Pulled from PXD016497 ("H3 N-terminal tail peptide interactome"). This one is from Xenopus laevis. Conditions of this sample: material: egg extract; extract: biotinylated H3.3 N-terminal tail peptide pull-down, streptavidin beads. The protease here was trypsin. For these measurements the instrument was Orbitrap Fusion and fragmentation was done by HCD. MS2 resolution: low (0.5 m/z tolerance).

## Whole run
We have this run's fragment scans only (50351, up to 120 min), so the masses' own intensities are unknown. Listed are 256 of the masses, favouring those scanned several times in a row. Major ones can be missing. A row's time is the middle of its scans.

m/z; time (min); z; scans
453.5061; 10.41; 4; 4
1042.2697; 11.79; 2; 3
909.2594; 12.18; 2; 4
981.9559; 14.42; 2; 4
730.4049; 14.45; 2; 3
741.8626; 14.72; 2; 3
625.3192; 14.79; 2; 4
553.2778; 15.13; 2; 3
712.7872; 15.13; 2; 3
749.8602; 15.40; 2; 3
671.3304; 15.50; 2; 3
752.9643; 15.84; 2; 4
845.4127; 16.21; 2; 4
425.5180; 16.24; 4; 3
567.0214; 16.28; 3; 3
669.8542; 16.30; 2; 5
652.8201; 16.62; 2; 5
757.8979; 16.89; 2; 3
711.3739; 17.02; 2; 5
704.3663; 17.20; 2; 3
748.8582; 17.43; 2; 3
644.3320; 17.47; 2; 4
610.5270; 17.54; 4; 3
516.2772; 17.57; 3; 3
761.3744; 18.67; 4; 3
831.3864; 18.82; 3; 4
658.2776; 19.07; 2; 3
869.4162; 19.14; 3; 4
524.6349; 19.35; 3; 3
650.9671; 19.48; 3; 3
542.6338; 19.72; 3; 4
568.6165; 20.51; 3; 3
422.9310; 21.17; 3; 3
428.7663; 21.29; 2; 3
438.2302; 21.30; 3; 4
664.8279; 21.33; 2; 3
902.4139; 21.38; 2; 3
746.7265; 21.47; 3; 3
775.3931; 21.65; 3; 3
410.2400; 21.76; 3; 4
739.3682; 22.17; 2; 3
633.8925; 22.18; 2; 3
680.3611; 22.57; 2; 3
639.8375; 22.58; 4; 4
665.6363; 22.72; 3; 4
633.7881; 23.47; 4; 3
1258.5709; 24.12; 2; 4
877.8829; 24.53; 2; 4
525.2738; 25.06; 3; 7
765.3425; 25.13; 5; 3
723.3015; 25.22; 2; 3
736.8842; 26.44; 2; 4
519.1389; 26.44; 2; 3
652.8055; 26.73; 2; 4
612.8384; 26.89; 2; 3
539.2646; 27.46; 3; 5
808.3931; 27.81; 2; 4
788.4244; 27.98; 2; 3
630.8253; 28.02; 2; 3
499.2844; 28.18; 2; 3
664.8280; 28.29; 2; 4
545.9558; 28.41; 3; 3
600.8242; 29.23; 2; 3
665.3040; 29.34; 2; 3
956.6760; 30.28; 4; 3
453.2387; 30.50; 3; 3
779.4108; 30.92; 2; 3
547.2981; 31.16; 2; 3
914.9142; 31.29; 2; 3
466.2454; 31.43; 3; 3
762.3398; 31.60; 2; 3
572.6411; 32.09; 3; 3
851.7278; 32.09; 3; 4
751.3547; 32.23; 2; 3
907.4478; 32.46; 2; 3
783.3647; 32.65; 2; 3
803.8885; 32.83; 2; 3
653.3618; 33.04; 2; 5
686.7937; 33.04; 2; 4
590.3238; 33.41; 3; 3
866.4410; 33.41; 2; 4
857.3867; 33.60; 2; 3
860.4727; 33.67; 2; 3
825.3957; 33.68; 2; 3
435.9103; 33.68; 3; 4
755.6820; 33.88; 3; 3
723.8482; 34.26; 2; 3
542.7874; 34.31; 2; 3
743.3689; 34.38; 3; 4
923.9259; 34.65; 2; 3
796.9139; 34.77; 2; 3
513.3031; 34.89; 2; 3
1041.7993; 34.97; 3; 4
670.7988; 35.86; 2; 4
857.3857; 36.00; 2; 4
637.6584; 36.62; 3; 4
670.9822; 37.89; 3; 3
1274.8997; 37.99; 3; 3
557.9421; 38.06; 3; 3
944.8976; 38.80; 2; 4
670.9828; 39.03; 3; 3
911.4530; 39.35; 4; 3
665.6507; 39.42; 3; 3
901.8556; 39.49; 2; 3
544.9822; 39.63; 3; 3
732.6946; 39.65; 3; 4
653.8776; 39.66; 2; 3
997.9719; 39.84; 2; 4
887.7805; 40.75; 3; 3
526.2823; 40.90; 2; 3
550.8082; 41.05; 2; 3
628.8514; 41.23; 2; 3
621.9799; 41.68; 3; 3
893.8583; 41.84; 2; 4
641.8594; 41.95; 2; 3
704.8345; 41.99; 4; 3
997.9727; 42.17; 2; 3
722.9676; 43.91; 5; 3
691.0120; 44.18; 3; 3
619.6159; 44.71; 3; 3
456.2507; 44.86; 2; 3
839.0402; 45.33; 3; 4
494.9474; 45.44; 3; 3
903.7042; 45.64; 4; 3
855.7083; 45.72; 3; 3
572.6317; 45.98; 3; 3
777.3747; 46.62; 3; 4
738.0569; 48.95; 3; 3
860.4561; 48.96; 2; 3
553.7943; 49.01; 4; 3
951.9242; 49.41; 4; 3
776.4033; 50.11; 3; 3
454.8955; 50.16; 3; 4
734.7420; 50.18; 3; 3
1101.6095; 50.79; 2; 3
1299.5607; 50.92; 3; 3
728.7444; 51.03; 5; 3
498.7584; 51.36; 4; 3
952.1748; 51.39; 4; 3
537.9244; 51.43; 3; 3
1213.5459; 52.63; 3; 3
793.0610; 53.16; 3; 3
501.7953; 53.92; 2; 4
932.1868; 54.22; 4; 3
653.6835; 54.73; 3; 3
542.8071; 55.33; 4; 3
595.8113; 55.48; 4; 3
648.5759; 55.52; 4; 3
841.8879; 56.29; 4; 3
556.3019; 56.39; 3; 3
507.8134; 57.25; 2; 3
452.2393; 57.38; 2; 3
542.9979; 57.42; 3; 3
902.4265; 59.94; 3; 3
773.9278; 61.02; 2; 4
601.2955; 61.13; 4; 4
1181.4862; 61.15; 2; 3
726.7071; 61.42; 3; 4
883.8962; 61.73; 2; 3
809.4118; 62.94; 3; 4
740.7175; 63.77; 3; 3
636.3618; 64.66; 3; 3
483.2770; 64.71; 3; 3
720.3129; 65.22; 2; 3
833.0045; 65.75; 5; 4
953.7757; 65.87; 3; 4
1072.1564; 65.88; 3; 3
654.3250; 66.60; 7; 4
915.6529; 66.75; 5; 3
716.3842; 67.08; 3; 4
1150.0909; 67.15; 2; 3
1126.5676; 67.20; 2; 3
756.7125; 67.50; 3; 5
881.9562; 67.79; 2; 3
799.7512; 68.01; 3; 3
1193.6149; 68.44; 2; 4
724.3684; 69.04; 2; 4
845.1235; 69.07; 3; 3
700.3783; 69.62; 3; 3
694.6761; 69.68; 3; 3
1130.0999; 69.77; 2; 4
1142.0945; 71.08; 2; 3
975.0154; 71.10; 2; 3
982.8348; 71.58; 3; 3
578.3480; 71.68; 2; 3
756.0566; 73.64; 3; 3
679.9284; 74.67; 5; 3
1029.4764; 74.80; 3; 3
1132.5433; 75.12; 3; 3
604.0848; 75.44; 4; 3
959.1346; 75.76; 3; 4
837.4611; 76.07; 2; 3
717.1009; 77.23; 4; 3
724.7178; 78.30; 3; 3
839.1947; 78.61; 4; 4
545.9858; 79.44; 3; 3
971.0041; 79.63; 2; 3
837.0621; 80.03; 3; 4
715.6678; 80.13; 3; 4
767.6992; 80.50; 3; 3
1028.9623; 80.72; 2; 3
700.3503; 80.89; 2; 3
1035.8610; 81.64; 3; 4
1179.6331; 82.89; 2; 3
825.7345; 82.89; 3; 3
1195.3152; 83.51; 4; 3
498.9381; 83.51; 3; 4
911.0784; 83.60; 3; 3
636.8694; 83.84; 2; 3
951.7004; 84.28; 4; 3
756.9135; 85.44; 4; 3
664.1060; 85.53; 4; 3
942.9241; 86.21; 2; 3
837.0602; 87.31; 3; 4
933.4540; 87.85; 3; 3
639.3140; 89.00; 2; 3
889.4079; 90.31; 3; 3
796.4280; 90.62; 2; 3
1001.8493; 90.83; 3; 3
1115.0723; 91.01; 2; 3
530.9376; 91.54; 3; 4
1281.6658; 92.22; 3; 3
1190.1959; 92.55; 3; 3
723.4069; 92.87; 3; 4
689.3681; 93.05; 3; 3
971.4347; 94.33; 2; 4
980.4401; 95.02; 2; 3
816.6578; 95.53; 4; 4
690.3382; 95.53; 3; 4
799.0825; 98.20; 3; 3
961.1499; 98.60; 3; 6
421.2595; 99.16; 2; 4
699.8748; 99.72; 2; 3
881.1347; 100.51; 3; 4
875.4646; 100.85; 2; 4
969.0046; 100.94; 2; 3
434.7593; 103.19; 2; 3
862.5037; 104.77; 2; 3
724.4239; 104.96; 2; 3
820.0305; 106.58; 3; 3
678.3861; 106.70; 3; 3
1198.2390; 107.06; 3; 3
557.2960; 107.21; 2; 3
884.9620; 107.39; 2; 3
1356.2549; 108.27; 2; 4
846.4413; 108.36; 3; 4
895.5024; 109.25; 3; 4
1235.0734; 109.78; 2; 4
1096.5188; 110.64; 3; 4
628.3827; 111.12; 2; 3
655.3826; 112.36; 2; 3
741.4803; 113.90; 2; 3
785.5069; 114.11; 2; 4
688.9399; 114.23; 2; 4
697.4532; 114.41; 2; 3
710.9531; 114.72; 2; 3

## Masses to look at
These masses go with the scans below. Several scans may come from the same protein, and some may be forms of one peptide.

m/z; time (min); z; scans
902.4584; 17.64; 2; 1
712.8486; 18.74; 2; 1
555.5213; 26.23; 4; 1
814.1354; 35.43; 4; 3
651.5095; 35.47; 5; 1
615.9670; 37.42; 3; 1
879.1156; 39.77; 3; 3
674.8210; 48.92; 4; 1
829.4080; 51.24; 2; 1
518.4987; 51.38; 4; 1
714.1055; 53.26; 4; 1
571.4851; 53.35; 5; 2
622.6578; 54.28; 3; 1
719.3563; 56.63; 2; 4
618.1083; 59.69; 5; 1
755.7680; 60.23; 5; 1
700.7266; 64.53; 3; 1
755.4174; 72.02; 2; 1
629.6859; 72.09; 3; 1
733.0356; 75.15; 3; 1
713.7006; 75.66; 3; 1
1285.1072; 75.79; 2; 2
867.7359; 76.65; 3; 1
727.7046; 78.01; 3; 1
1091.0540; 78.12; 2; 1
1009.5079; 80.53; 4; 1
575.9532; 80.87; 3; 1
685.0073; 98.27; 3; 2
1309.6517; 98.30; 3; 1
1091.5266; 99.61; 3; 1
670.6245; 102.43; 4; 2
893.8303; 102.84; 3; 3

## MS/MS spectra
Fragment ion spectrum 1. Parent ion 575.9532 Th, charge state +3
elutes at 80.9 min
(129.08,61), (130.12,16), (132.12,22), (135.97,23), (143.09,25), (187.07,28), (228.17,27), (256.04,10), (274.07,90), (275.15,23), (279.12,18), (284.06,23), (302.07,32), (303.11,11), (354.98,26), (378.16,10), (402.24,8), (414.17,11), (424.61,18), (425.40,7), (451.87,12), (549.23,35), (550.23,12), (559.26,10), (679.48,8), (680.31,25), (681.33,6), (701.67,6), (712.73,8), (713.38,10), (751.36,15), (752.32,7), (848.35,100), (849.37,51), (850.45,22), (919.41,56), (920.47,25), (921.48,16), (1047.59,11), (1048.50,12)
Peak annotations: immonium Y 135.97, a2 274.07, b2-H2O 284.06, b2 302.07, y3 402.24, y7^2 424.61, y4 549.23, y4 isotope 550.23, y5 680.31, y5 isotope 681.33, y12^2 712.73, y6 751.36, y6 isotope 752.32, y7 848.35, y7 isotope 849.37, y8 919.41, y8 isotope 920.47, y9 1047.59
Interpretation: DWYDVKAPAMFNIR
Estimated confidence: very strong

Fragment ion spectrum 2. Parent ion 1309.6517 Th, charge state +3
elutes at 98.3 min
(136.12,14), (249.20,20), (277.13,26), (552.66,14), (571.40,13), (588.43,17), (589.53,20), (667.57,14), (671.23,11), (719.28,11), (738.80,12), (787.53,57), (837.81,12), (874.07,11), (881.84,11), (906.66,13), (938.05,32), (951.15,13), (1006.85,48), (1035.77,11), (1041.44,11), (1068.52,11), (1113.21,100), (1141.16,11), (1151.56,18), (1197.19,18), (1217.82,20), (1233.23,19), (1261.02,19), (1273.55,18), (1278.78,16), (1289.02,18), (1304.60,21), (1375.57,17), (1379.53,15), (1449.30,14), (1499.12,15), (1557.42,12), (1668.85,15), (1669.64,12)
Peak annotations: immonium Y 136.12, a2 249.20, b2 277.13, y10^2 589.53, b6-H2O 671.23, y13^2 738.80, y14^2 787.53, y15^2 837.81, y16^2 881.84, y17^2 938.05, y18^2 1006.85, y34^3 or b23-NH3^2 1217.82, y24^2 1261.02, b26^2 1375.57, y12 or a12 1379.53, b28^2 1499.12
Interpretation: IYAEDPDNNFMPGAGPLLHLSTPPSDVFTRIETGVR
Estimated confidence: strong

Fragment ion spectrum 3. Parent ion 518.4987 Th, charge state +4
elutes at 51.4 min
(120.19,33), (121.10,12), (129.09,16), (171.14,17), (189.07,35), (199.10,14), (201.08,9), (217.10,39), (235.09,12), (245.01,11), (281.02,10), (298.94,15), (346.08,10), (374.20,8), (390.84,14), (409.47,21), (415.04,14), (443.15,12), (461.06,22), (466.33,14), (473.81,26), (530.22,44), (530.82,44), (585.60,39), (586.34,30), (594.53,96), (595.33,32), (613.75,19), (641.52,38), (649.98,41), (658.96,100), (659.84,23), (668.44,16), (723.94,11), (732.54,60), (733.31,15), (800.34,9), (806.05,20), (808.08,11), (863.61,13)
Peak annotations: immonium F 120.19, y1-H2O 129.09, a2 189.07, b2-H2O 199.10, y2-NH3 201.08, b2 217.10, b3 346.08, y7^2 409.47, b4-H2O 443.15, b4 461.06, y8^2 473.81, y9^2 530.22, y10^2 594.53, y11^2 658.96, y12^2 732.54, y7-NH3 800.34, y13^2 806.05, y14^2 863.61
Interpretation: SEEDFFEQLESARREAK
Estimated confidence: very strong

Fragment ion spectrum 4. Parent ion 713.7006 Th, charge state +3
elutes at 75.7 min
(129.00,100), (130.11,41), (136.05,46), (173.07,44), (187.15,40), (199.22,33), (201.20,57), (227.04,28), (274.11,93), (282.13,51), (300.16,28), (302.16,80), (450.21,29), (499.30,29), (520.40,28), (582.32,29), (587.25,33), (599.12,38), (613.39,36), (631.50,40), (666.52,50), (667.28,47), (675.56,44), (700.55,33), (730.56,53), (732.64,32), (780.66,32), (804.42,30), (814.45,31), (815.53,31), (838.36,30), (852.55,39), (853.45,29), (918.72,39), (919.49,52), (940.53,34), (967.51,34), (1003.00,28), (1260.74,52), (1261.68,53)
Peak annotations: immonium Y 136.05, a2 274.11, y3-NH3 300.16, b2 302.16, y14^3 520.40, y10^2 582.32, y5 587.25, y16^3 613.39, y12^2 666.52, y6 700.55, y13^2 730.56, y7 814.45, y16^2 919.49, y17-H2O^2 1003.00, y11 1260.74
Interpretation: DWYDVKAPAMFNIRNLGK via the M+1 peak
Estimated confidence: strong

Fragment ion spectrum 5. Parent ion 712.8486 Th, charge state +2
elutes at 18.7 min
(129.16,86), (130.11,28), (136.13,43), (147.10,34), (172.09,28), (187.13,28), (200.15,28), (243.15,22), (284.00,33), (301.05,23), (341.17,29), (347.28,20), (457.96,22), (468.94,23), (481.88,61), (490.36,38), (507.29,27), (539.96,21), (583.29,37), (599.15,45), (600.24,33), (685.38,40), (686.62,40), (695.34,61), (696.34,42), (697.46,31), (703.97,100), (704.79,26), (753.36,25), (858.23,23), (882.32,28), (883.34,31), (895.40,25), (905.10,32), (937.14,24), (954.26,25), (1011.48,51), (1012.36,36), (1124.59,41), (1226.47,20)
Peak annotations: y1-H2O 129.16, immonium Y 136.13, y1 147.10, a2 172.09, b2 200.15, b3-NH3 284.00, b3 301.05, y3 347.28, p-H2O^2 703.97, y6 753.36, y7 882.32, y8 1011.48, y8 isotope 1012.36, y9 1124.59
Interpretation: QATLEEYNETVK
Estimated confidence: very strong

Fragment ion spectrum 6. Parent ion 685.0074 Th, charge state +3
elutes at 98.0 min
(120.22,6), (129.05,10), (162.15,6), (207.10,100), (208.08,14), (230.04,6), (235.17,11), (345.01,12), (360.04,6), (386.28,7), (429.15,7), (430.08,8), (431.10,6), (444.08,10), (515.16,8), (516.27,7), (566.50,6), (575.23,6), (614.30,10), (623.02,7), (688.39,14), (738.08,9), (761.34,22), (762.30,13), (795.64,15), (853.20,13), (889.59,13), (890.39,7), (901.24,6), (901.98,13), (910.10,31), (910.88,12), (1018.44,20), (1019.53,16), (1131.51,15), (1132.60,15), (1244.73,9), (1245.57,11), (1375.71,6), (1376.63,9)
Peak annotations: immonium F 120.22, a2 207.10, b2 235.17, y3 386.28, y4 515.16, y9^2 566.50, y5 614.30, y10^2 623.02, y11^2 688.39, y12^2 738.08, y6 761.34, y6 isotope 762.30, y13^2 795.64, y14^2 853.20, y7 889.59, y7 isotope 890.39, y15^2 910.10, y8 1018.44, y8 isotope 1019.53, y9 1131.51, y10 1244.73, y11 1375.71
Interpretation: SFNDDVMLIEKFVENPR
Estimated confidence: very strong

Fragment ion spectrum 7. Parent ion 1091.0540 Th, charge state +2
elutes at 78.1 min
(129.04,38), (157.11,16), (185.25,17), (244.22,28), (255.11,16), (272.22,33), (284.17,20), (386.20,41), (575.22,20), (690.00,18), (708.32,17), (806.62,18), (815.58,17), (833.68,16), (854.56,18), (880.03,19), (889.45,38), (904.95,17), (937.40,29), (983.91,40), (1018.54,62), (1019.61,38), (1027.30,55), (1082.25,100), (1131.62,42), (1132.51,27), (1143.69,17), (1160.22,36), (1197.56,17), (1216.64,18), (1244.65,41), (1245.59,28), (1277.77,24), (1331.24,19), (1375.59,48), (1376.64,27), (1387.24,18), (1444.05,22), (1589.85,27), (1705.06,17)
Relative to scan 6, this peptide measures about 128.09 Da heavier. Recurring here: scan 6's y3, y7, y8, y9, y10 and y11.
Peak annotations: y1-H2O 157.11, y2-NH3 255.11, y2 272.22, y3 386.20, b5-NH3 575.22, y7 889.45, b8 937.40, y16^2 983.91, y8 1018.54, y8 isotope 1019.61, y17^2 1027.30, p-H2O^2 1082.25, y9 1131.62, y9 isotope 1132.51, y10 1244.65, y10 isotope 1245.59, y11 1375.59, y11 isotope 1376.64, y13 1589.85
Interpretation: KSFNDDVMLIEKFVENPR
Estimated confidence: very strong

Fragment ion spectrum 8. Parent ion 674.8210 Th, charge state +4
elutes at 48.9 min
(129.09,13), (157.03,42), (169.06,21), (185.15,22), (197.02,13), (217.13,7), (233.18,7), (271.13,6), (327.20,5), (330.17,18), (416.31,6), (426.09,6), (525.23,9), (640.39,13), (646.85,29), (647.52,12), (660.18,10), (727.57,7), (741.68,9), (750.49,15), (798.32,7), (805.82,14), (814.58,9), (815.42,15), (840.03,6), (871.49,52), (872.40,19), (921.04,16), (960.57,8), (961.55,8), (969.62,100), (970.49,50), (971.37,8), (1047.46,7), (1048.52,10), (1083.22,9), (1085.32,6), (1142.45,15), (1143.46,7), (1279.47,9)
Peak annotations: y1-H2O 129.09, a2 157.03, b2 185.15, y4 525.23, y5 or y11^2 640.39, y17^3 646.85, b7 660.18, y13^2 750.49, y14^2 814.58, y15^2 871.49, y16^2 921.04, y17-H2O^2 960.57, y17^2 969.62, y19^2 1047.46, y20^2 1083.22, y9 1085.32, y10 1142.45, y10 isotope 1143.46, y11 1279.47
Interpretation: AIMSEAGVPVIEGYHGDDQSDQHLK
Estimated confidence: very strong

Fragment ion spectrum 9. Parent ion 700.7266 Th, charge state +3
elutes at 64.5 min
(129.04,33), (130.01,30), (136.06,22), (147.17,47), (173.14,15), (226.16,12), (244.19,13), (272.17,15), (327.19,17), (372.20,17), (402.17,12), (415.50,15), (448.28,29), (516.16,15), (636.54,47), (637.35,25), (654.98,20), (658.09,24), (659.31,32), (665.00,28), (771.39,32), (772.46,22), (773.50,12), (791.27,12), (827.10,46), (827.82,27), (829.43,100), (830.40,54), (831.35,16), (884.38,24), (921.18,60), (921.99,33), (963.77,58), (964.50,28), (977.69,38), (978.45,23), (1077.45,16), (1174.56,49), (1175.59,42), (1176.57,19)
Peak annotations: y1-H2O 129.04, y1 147.17, b7^2 415.50, y4 448.28, y12^2 636.54, b5 659.31, y13^2 665.00, b15^2 827.10, b7 829.43, b7 isotope 830.40, b17^2 921.18, b18^2 977.69, y10 1077.45, y11 1174.56, y11 isotope 1175.59
Interpretation: ERIIFIGPPSSAIRDMGIK
Estimated confidence: strong

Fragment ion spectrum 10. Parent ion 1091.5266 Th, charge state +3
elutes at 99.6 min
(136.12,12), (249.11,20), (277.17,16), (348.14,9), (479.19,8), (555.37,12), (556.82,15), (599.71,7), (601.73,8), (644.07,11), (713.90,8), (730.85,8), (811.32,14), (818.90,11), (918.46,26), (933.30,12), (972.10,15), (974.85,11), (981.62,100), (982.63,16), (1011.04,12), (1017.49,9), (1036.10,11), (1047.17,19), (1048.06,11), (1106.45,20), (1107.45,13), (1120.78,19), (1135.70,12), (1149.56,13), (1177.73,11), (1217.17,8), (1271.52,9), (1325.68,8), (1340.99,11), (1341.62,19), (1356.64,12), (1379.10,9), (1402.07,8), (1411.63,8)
Peak annotations: immonium Y 136.12, a2 249.11, b2 277.17, b3 348.14, y8 918.46, y18^2 933.30, y19^2 981.62, y20^2 1047.17, y10 1106.45, y10 isotope 1107.45, y21^2 1120.78, y22^2 1177.73, y25^2 1341.62, y12 1356.64
Interpretation: IYAEDPDN(+0.98)NFMPGAGPLLHLSTPPSDVFTR
Estimated confidence: weak
Alternative assignments: IYAEDPDNN(+0.98)FMPGAGPLLHLSTPPSDVFTR [very weak]; IYAEDPDNNFMPGAGPLLHLSTPPSDVFTR via the M+1 peak [very weak]

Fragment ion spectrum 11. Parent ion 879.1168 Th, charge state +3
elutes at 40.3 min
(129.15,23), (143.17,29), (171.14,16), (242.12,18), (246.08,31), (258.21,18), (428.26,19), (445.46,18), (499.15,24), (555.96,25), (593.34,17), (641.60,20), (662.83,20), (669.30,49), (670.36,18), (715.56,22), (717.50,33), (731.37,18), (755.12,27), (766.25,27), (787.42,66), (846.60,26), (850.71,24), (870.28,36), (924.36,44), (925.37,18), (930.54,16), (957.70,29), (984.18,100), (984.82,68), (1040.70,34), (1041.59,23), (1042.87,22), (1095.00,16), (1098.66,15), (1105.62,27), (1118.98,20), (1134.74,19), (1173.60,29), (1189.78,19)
Peak annotations: a2 143.17, b2 171.14, b3 242.12, y2 246.08, b5 428.26, y5 593.34, b7 669.30, b7 isotope 670.36, y13^2 755.12, b8 766.25, y7 787.42, y15^2 870.28, y8 924.36, y8 isotope 925.37, y17^2 984.18, y18^2 1040.70
Interpretation: VAAGEKIPMTQEEITLHGHAFEAR
Estimated confidence: very strong

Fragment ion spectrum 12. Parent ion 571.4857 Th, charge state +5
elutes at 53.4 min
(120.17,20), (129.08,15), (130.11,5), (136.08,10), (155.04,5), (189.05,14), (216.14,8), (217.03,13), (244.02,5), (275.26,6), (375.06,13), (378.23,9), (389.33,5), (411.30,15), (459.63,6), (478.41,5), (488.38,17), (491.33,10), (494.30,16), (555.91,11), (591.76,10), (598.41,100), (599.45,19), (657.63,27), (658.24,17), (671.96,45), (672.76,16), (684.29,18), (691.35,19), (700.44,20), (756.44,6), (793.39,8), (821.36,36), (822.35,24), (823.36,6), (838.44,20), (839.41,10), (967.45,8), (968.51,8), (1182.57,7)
Peak annotations: immonium F 120.17, a1 or y1-H2O 129.08, immonium Y 136.08, a2 216.14, b2 244.02, y2 275.26, y3 378.23, b8^2 411.30, b9^2 459.63, b10^2 488.38, y4 491.33, y10^2 591.76, b12^2 598.41, b13^2 671.96, b7 684.29, y6 691.35, y13^2 756.44, a8 793.39, b8 821.36, b8 isotope 822.35, y7 838.44, y7 isotope 839.41, y8 967.45, y17^2 968.51, y10 1182.57
Interpretation: RSGAQAIHPGYGFLSENTEFAELCKK
Estimated confidence: very strong

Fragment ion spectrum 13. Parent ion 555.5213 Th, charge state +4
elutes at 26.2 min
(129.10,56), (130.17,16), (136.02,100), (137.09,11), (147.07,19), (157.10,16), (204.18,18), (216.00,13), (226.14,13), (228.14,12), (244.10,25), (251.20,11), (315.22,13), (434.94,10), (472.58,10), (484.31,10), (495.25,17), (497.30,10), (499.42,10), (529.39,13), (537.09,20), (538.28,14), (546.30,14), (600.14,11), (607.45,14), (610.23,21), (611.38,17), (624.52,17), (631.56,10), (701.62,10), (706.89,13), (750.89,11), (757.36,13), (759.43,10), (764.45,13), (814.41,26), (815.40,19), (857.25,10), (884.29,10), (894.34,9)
Peak annotations: y1-H2O 129.10, immonium Y 136.02, y1 147.07, y2 204.18, y4 495.25, b5-NH3 546.30, y5 610.23, y6 757.36, y14^2 764.45, y7 814.41
Interpretation: YGVDKENVDKSAVGFDYQGK
Estimated confidence: very strong

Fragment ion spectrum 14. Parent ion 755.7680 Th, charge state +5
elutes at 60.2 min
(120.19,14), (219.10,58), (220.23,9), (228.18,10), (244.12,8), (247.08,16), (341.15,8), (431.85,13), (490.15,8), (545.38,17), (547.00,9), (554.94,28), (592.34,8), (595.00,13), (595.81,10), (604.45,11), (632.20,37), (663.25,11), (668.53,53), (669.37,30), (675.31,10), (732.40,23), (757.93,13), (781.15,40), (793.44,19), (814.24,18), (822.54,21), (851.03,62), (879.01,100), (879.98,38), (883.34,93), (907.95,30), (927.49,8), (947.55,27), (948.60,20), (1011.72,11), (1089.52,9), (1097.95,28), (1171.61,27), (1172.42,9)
Peak annotations: immonium F 120.19, a2 219.10, b2 247.08, b4 490.15, b9^2 554.94, y5 592.34, b10^2 604.45, y16^3 632.20, b11^2 668.53, y19^3 732.40, y12^2 757.93, y20^3 781.15, y13^2 793.44, y21^3 814.24, y15^2 879.01, y16^2 947.55, y17^2 or y26^3 1011.72, y19^2 1097.95
Interpretation: FVENPRHVEVQVFGDQHGNAVYLFERDCSVQR
Estimated confidence: very strong

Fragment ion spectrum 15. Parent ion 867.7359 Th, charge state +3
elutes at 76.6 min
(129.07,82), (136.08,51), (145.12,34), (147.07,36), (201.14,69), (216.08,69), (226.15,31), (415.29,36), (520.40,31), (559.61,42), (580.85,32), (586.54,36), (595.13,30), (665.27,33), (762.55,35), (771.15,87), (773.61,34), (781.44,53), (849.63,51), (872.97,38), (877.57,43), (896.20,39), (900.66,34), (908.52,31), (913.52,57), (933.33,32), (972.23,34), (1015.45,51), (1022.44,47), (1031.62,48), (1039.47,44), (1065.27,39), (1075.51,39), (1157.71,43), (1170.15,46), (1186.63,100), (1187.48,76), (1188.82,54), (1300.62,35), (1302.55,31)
Peak annotations: y1-H2O 129.07, immonium Y 136.08, b2 145.12, y1 147.07, b3 216.08, b5 415.29, b11^2 520.40, y5 595.13, b7 665.27, b8 762.55, y8 972.23, b11 or b20^2 1039.47, b12 1186.63, b12 isotope 1187.48, y11 1302.55
Interpretation: SGAQAIHPGYGFLSENTEFAELC(+31.99)K
Estimated confidence: very weak

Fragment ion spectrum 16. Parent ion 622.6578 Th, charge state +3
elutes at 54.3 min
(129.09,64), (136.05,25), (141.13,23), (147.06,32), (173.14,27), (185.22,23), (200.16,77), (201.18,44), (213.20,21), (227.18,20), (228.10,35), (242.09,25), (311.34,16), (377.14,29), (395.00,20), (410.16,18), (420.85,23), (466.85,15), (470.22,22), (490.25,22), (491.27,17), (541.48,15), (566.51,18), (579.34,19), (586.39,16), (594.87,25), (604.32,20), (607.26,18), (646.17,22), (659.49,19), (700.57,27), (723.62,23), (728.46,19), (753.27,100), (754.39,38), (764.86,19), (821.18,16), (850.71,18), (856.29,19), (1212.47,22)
Peak annotations: y1-H2O 129.09, y1 147.06, a2 200.16, b2 228.10, y7^2 377.14, b4-H2O 410.16, y4 470.22, y12^2 607.26, y7 753.27, y7 isotope 754.39, b8 856.29, y12 1212.47
Interpretation: NLTVILSDASVPGEGEHK
Estimated confidence: strong

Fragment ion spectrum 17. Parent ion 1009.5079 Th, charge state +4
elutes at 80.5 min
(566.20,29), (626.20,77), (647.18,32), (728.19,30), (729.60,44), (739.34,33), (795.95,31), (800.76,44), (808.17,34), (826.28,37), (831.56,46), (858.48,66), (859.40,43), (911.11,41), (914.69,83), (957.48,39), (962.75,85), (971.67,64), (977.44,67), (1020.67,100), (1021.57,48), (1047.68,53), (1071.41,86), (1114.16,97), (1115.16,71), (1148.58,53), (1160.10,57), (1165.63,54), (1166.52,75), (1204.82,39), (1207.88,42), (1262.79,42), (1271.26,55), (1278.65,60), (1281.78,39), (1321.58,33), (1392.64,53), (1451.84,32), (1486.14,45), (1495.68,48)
Peak annotations: no ion series assigned
Interpretation: unidentified

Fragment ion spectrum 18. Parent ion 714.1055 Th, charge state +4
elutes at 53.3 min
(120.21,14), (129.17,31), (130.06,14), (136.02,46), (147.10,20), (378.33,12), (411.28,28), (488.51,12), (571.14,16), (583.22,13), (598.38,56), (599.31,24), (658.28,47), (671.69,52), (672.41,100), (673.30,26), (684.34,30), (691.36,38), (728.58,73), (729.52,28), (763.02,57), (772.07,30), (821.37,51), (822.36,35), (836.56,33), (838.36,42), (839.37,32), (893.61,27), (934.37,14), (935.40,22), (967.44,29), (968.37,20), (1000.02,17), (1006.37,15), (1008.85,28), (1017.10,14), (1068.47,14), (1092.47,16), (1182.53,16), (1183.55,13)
Same neutral mass as scan 12, at another charge and at about the same time. Recurring here: scan 12's b10^2, b12^2, b13^2, y3, y6, y7, y8 and y10.
Peak annotations: immonium F 120.21, a1 129.17, immonium Y 136.02, y1 147.10, y3 378.33, b8^2 411.28, b10^2 488.51, b6 571.14, b12^2 598.38, b13^2 671.69, b7 684.34, y6 691.36, b14^2 728.58, b15-H2O^2 763.02, b15^2 772.07, b8 821.37, b8 isotope 822.36, b16^2 836.56, y7 838.36, b17^2 893.61, b18-NH3^2 or b18-H2O^2 935.40, y8 967.44, y18^2 1017.10, y9 1068.47, y10 1182.53, y10 isotope 1183.55
Interpretation: RSGAQAIHPGYGFLSENTEFAELCKK
Estimated confidence: very strong

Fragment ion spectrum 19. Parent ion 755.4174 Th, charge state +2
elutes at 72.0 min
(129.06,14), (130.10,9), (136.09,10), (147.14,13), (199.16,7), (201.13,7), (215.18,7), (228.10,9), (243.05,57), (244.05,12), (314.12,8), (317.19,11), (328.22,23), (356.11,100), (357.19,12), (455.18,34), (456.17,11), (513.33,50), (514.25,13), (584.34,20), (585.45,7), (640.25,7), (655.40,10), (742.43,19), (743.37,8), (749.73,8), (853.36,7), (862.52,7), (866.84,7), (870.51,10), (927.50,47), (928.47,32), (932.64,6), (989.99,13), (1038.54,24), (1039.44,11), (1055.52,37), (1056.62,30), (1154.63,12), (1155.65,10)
Peak annotations: y1-H2O 129.06, y1 147.14, a2 215.18, b2 243.05, y3 317.19, a3 or y7^2 328.22, b3 356.11, b3 isotope 357.19, b4 455.18, b4 isotope 456.17, y5 513.33, y5 isotope 514.25, y6 584.34, y6 isotope 585.45, b6 640.25, y7 655.40, y8 742.43, y8 isotope 743.37, y9-NH3 853.36, y9 870.51, y10 927.50, y10 isotope 928.47, y11-NH3 1038.54, y11-NH3 isotope 1039.44, y11 1055.52, y11 isotope 1056.62, y12 1154.63, y12 isotope 1155.65
Interpretation: (+42.01)-AELVQGQSAAPVGIK
Estimated confidence: very strong

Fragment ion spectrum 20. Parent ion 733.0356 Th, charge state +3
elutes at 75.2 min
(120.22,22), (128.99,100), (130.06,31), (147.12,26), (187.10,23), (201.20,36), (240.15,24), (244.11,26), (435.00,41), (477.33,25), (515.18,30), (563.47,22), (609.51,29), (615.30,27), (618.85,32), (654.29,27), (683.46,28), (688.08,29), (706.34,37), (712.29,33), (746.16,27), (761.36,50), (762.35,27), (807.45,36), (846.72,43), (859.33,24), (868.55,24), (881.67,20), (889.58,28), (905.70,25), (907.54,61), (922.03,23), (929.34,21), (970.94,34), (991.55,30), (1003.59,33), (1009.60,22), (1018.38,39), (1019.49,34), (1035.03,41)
Relative to scan 7, this peptide measures about 15.99 Da heavier. The peaks in common include scan 7's y7 and y8. Moved by the same mass, divided by the ion's charge: that scan's y16^2 to 991.55, y17^2 to 1035.03.
Peak annotations: immonium F 120.22, b4 or b8^2 477.33, y4 515.18, y12^2 746.16, y6 761.36, y6 isotope 762.35, y7 889.58, y16^2 991.55, y8 1018.38, y17^2 1035.03
Interpretation: KSFNDDVM(+15.99)LIEKFVENPR
Estimated confidence: strong

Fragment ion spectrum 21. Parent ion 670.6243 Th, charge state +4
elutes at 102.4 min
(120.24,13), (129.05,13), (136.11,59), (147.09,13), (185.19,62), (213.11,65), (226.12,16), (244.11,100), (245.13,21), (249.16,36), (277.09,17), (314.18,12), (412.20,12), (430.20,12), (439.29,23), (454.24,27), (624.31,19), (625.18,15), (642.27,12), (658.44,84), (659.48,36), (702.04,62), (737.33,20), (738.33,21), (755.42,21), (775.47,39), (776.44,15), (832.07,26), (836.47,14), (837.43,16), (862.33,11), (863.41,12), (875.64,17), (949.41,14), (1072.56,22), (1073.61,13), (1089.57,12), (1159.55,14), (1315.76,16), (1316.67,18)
Peak annotations: y1-H2O 129.05, immonium Y 136.11, y1 147.09, a2 185.19, b2 213.11, y2-H2O 226.12, y2 244.11, y13^3 439.29, y4 454.24, y6 624.31, y18^3 642.27, y13^2 658.44, y14^2 702.04, b7-H2O or y7 737.33, b7-NH3 738.33, b7 755.42, y15^2 775.47, y16^2 832.07, b8-H2O 836.47, b8-NH3 837.43, y11-NH3 1072.56, y11-NH3 isotope 1073.61, y11 1089.57, y13 1315.76
Interpretation: LVIVDNTVYLFSPEGSAHLGIPIPK
Estimated confidence: very strong

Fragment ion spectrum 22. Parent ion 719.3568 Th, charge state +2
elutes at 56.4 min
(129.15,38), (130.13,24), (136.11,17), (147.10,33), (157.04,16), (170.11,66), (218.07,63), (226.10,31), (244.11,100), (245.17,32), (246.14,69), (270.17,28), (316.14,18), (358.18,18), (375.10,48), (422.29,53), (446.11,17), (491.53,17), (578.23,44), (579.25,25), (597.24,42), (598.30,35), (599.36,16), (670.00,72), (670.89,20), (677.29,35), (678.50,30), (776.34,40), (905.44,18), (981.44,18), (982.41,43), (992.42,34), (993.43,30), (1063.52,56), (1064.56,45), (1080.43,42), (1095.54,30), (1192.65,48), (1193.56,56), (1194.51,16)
Peak annotations: y1-H2O 129.15, y1 147.10, a2 218.07, b2 246.14, b3-NH3 358.18, b3 375.10, y3 422.29, b4 446.11, y5 578.23, y11^2 597.24, y6 677.29, y7 776.34, y8 905.44, y9 992.42, y10 1063.52, y10 isotope 1064.56, y11 1192.65
Interpretation: NMEASEVVGVFQK
Estimated confidence: very strong

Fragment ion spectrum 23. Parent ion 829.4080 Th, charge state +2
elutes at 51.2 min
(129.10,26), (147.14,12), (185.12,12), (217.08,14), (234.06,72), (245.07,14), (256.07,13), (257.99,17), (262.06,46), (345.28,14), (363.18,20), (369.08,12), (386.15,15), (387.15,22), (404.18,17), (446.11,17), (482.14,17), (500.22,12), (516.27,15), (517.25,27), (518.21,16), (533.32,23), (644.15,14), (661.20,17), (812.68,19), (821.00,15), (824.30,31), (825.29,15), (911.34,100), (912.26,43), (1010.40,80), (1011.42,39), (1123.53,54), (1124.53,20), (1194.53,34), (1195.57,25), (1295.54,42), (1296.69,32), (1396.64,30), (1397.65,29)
Peak annotations: y1-H2O 129.10, y1 147.14, a2 234.06, b2-NH3 245.07, y2-H2O 257.99, b2 262.06, b3 363.18, y3-H2O 386.15, y3-NH3 387.15, y3 404.18, b4-H2O 446.11, b5-H2O 517.25, y4 533.32, y5-NH3 644.15, y5 661.20, y6 824.30, y6 isotope 825.29, y7 911.34, y7 isotope 912.26, y8 1010.40, y8 isotope 1011.42, y9 1123.53, y9 isotope 1124.53, y10 1194.53, y10 isotope 1195.57, y11 1295.54, y11 isotope 1296.69, y12 1396.64, y12 isotope 1397.65
Interpretation: NFTTALVSYQEQEK
Estimated confidence: very strong

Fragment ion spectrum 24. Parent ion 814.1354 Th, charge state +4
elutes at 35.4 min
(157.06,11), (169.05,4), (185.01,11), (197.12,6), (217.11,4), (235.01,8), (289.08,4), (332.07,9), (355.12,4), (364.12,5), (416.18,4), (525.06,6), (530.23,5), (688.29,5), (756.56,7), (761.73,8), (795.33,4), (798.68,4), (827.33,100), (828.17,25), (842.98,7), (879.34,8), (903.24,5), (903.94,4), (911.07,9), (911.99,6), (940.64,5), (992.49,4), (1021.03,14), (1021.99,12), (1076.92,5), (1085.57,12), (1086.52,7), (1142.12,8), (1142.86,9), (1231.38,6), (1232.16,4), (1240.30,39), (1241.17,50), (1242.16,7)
Peak annotations: a2 or y1-H2O 157.06, b2 185.01, b3 332.07, b5-H2O 530.23, y6 688.29, y13^2 756.56, y22^3 827.33, y24^3 879.34, y16^2 911.07, y17^2 992.49, y18^2 1021.03, y19^2 or b21-H2O^2 1085.57, y20^2 1142.12, y22^2 1240.30
Interpretation: AIM(+15.99)SEAGVPVIEGYHGDDQSDQHLKEQAGR
Estimated confidence: strong

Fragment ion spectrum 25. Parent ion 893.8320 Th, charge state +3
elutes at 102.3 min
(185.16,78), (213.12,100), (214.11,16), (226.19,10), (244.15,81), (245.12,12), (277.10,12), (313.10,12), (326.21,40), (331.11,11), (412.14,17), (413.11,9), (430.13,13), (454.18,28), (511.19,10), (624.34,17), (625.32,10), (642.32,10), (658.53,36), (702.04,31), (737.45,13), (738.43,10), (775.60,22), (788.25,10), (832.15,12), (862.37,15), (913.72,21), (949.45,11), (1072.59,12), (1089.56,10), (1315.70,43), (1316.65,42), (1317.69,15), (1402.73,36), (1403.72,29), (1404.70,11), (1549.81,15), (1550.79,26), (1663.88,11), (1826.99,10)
Same neutral mass as scan 21, in a different charge state and at about the same time. Recurring here: that scan's y6, y11, y13, y13^2, y14^2, y15^2, y16^2 and y18^3.
Peak annotations: a2 185.16, b2 213.12, y2-H2O 226.19, y2 244.15, b3 326.21, y4 454.18, y6 624.34, y18^3 642.32, y13^2 658.53, y14^2 702.04, y7 737.45, y15^2 775.60, y16^2 832.15, y17^2 913.72, y11-NH3 1072.59, y11 1089.56, y13 1315.70, y13 isotope 1316.65, y14 1402.73, y14 isotope 1403.72, y15 1549.81
Interpretation: LVIVDNTVYLFSPEGSAHLGIPIPK
Estimated confidence: very strong

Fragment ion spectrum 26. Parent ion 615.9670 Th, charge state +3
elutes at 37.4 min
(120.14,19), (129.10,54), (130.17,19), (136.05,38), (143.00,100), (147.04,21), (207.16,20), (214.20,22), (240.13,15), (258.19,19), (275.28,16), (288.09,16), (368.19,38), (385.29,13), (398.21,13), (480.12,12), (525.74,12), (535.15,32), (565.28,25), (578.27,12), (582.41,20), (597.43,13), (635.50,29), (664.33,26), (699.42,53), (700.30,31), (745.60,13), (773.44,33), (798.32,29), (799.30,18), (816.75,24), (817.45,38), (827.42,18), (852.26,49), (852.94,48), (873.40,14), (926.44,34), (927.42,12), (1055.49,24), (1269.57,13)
Peak annotations: immonium F 120.14, y1-H2O 129.10, immonium Y 136.05, b2 143.00, y1 147.04, b3 214.20, y2-NH3 258.19, y2 275.28, b11-H2O^2 565.28, y10^2 578.27, y11^2 635.50, a7 664.33, y6 699.42, y6 isotope 700.30, y13^2 773.44, y7 798.32, y7 isotope 799.30, y14^2 816.75, y15^2 852.26, y8 926.44, y8 isotope 927.42, y9 1055.49, y11 1269.57
Interpretation: AAASFEDVEKVSSSYQK
Estimated confidence: very strong

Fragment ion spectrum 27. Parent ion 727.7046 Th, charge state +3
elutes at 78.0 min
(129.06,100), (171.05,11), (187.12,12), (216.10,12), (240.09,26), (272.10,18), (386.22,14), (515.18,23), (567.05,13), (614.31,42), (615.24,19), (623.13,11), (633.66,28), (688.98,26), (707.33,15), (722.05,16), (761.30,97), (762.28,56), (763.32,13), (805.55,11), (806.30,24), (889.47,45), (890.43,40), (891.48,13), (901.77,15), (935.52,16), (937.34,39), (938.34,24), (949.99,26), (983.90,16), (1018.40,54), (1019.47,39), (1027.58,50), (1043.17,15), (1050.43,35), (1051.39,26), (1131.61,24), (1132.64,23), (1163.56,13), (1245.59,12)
Same neutral mass as scan 7, at another charge and at about the same time. Recurring here: scan 7's b8, y2, y3, y7, y8, y9 and y16^2.
Peak annotations: b2 216.10, y2 272.10, y3 386.22, y4 515.18, y5 614.31, y5 isotope 615.24, y10^2 623.13, b6 707.33, y6 761.30, y6 isotope 762.28, b7 806.30, y7 889.47, b8 937.34, b8 isotope 938.34, y16^2 983.90, y8 1018.40, y8 isotope 1019.47, b9 1050.43, b9 isotope 1051.39, y9 1131.61, b10 1163.56
Interpretation: KSFNDDVMLIEKFVENPR
Estimated confidence: very strong

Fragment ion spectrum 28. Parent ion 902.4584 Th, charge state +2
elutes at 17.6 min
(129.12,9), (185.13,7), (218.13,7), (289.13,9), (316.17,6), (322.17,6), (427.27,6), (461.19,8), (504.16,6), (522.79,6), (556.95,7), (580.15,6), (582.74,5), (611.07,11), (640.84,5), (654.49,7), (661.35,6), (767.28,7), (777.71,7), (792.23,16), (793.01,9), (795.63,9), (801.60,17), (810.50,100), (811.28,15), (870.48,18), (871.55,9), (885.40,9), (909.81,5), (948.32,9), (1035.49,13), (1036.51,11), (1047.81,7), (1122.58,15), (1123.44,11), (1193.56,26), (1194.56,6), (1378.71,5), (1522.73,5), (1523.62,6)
Peak annotations: y1-H2O 129.12, b2 185.13, y2 218.13, y3 289.13, y5 461.19, y14^2 661.35, y18-H2O^2 801.60, y18^2 810.50, y10 948.32, y11 1035.49, y12 1122.58, y12 isotope 1123.44, y13 1193.56, y13 isotope 1194.56, y15 1378.71, y17 1522.73, y17 isotope 1523.62
Interpretation: ALPSGGQASSTDTAVATAAK
Estimated confidence: very strong

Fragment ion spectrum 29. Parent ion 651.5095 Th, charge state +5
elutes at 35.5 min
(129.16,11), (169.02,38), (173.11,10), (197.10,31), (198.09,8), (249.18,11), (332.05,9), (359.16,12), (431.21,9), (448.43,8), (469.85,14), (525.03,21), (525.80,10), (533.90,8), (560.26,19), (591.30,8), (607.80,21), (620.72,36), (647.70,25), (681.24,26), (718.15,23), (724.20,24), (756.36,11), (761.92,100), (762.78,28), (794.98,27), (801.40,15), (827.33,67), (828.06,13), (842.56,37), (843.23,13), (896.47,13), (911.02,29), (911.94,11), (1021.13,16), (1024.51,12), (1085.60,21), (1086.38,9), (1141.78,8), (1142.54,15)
The same neutral mass as scan 24, in a different charge state and at about the same time. Recurring here: scan 24's b3, y16^2, y18^2 and y22^3.
Peak annotations: b3 332.05, y4 431.21, y8^2 469.85, y9^2 533.90, y5 560.26, y16^3 or b12^2 607.80, y18^3 681.24, y19^3 724.20, y20^3 761.92, y21^3 794.98, y7 801.40, y22^3 827.33, y15^2 842.56, y16^2 911.02, y18^2 1021.13, y19^2 or b21-H2O^2 1085.60
Interpretation: AIM(+15.99)SEAGVPVIEGYHGDDQSDQHLKEQAGR
Estimated confidence: very strong

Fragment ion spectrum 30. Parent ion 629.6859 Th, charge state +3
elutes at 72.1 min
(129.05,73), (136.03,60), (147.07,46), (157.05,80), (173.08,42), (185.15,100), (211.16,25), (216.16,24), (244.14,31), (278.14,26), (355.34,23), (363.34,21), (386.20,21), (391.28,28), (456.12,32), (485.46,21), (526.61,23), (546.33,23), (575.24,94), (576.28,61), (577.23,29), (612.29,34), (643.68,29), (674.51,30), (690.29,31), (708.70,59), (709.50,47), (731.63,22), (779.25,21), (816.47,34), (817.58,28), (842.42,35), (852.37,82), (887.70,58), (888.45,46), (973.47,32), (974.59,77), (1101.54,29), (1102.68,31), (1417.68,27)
Peak annotations: y1-H2O 129.05, y1 147.07, a2 157.05, b2 185.15, y2 278.14, y3 391.28, y5 575.24, y13^2 708.70, y15^2 816.47, y16^2 852.37, y17^2 887.70, y9 973.47, y10 1101.54
Interpretation: IAATNPAFKGIDIPSLMK
Estimated confidence: very strong

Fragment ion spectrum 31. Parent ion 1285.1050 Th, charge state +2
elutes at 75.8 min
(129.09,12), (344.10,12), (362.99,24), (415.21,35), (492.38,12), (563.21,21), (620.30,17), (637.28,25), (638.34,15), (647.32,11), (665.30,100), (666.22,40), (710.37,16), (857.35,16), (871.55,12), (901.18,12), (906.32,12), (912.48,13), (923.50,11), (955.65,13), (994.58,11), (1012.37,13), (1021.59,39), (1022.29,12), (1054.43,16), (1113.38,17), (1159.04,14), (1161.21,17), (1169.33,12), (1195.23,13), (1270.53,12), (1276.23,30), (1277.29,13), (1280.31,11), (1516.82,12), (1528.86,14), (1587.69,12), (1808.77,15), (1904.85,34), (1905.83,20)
Peak annotations: y1-H2O 129.09, b4 344.10, y3 362.99, b5 415.21, y4 492.38, y5 563.21, a7 637.28, b7-H2O 647.32, b7 665.30, b7 isotope 666.22, y6 710.37, y18^2 1021.59, y9 1054.43, y20^2 1113.38, y11 1270.53, p-H2O^2 1276.23, y14 1587.69, y17 1904.85, y17 isotope 1905.83
Interpretation: SGAQAIHPGYGFLSENTEFAELCK
Estimated confidence: strong

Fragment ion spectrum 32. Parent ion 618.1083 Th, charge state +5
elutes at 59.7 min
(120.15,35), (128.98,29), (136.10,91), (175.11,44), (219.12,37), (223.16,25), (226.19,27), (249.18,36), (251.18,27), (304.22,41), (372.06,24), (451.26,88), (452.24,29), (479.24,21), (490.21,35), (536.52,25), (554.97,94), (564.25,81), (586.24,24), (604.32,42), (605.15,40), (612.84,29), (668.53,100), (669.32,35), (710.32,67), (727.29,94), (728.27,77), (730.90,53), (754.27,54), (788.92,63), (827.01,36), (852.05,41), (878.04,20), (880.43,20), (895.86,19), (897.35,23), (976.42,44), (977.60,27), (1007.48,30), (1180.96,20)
Against scan 14, this peptide measures about 688.30 Da lighter. Recurring here: scan 14's b4, b9^2, b10^2 and b11^2.
Peak annotations: immonium F 120.15, immonium Y 136.10, y1 175.11, a2 219.12, y3^2 226.19, y2 304.22, b6^2 372.06, y3 451.26, y3 isotope 452.24, b4 490.21, b9^2 554.97, y4 564.25, b10^2 604.32, b11^2 668.53, y5-NH3 710.32, y5 727.29, b19^3 730.90, y14^2 827.01, b7 880.43, y7 897.35, b21^2 1180.96
Interpretation: FVENPRHVEVQVFGDQHGNAVYLFER
Estimated confidence: very strong

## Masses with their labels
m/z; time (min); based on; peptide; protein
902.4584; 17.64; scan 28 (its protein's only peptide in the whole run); ALPSGGQASSTDTAVATAAK; ndufa7.S (rests on one peptide)
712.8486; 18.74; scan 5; QATLEEYNETVK; Alpha-aminoadipic semialdehyde dehydrogenase (A0A974E241)
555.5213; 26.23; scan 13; YGVDKENVDKSAVGFDYQGK; cttn.S
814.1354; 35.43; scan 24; AIM(+15.99)SEAGVPVIEGYHGDDQSDQHLKEQAGR; mccc1.S
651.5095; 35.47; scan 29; AIM(+15.99)SEAGVPVIEGYHGDDQSDQHLKEQAGR; mccc1.S
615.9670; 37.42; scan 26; AAASFEDVEKVSSSYQK; cttn.S
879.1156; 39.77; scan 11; VAAGEKIPMTQEEITLHGHAFEAR; mccc1.S
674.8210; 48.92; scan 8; AIMSEAGVPVIEGYHGDDQSDQHLK; mccc1.S
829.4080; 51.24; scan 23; NFTTALVSYQEQEK; Uncharacterized protein LOC108719050 isoform X1 (A0A8J0VJH8)
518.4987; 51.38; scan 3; SEEDFFEQLESARREAK; mccc1.S
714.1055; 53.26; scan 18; RSGAQAIHPGYGFLSENTEFAELCKK; mccc1.S
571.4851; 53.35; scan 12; RSGAQAIHPGYGFLSENTEFAELCKK; mccc1.S
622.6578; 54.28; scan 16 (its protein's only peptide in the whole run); NLTVILSDASVPGEGEHK; xrn2.L (rests on one peptide)
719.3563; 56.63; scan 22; NMEASEVVGVFQK; Uncharacterized protein LOC108719050 isoform X1 (A0A8J0VJH8)
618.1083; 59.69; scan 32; FVENPRHVEVQVFGDQHGNAVYLFER; mccc1.S
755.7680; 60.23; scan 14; FVENPRHVEVQVFGDQHGNAVYLFERDCSVQR; mccc1.S
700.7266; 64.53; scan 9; ERIIFIGPPSSAIRDMGIK; mccc1.S
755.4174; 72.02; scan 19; (+42.01)-AELVQGQSAAPVGIK; a variant or close relative of fubp3.L
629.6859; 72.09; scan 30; IAATNPAFKGIDIPSLMK; Uncharacterized protein LOC108719050 isoform X1 (A0A8J0VJH8)
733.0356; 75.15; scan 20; KSFNDDVM(+15.99)LIEKFVENPR; mccc1.S
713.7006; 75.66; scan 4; DWYDVKAPAMFNIRNLGK via the M+1 peak; rps3a-a (or a close relative)
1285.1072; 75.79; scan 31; SGAQAIHPGYGFLSENTEFAELCK; mccc1.S
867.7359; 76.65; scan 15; SGAQAIHPGYGFLSENTEFAELC(+31.99)K (only a guess); mccc1.S, if the peptide is right
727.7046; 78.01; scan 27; KSFNDDVMLIEKFVENPR; mccc1.S
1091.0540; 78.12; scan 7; KSFNDDVMLIEKFVENPR; mccc1.S
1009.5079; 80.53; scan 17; not assigned; -
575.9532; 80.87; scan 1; DWYDVKAPAMFNIR; rps3a-a (or a close relative)
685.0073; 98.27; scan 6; SFNDDVMLIEKFVENPR; mccc1.S
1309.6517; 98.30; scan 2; IYAEDPDNNFMPGAGPLLHLSTPPSDVFTRIETGVR; mccc1.S
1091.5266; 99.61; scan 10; IYAEDPDN(+0.98)NFMPGAGPLLHLSTPPSDVFTR (modification uncertain); mccc1.S
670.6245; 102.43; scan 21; LVIVDNTVYLFSPEGSAHLGIPIPK; a variant or close relative of mccc1.S
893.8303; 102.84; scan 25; LVIVDNTVYLFSPEGSAHLGIPIPK; a variant or close relative of mccc1.S

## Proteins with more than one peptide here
- Scans 1 and 4: 2 peptides of Small ribosomal subunit protein eS1A (rps3a-a, Q801S3). These scans cover residues 29-46 of its 264 residues. Each could also come from a close relative.
- Scans 2, 3, 6, 7, 8, 9, 10, 11, 12, 14, 18, 20, 21, 24, 25, 27, 29, 31 and 32: 14 peptides of Methylcrotonoyl-CoA carboxylase subunit alpha, mitochondrial (mccc1.S, Q6GMB7) or of its close relatives. Scan 15 may belong here too.
- Scans 13 and 26: 2 peptides of Cortactin S homeolog (cttn.S, B7ZQN6). These scans cover residues 234-253 and 318-334 of its 530 residues.
- Scans 22, 23 and 30: 3 peptides of Uncharacterized protein LOC108719050 isoform X1 (LOC108719050, A0A8J0VJH8). These scans cover residues 109-122 and 185-215 of its 226 residues.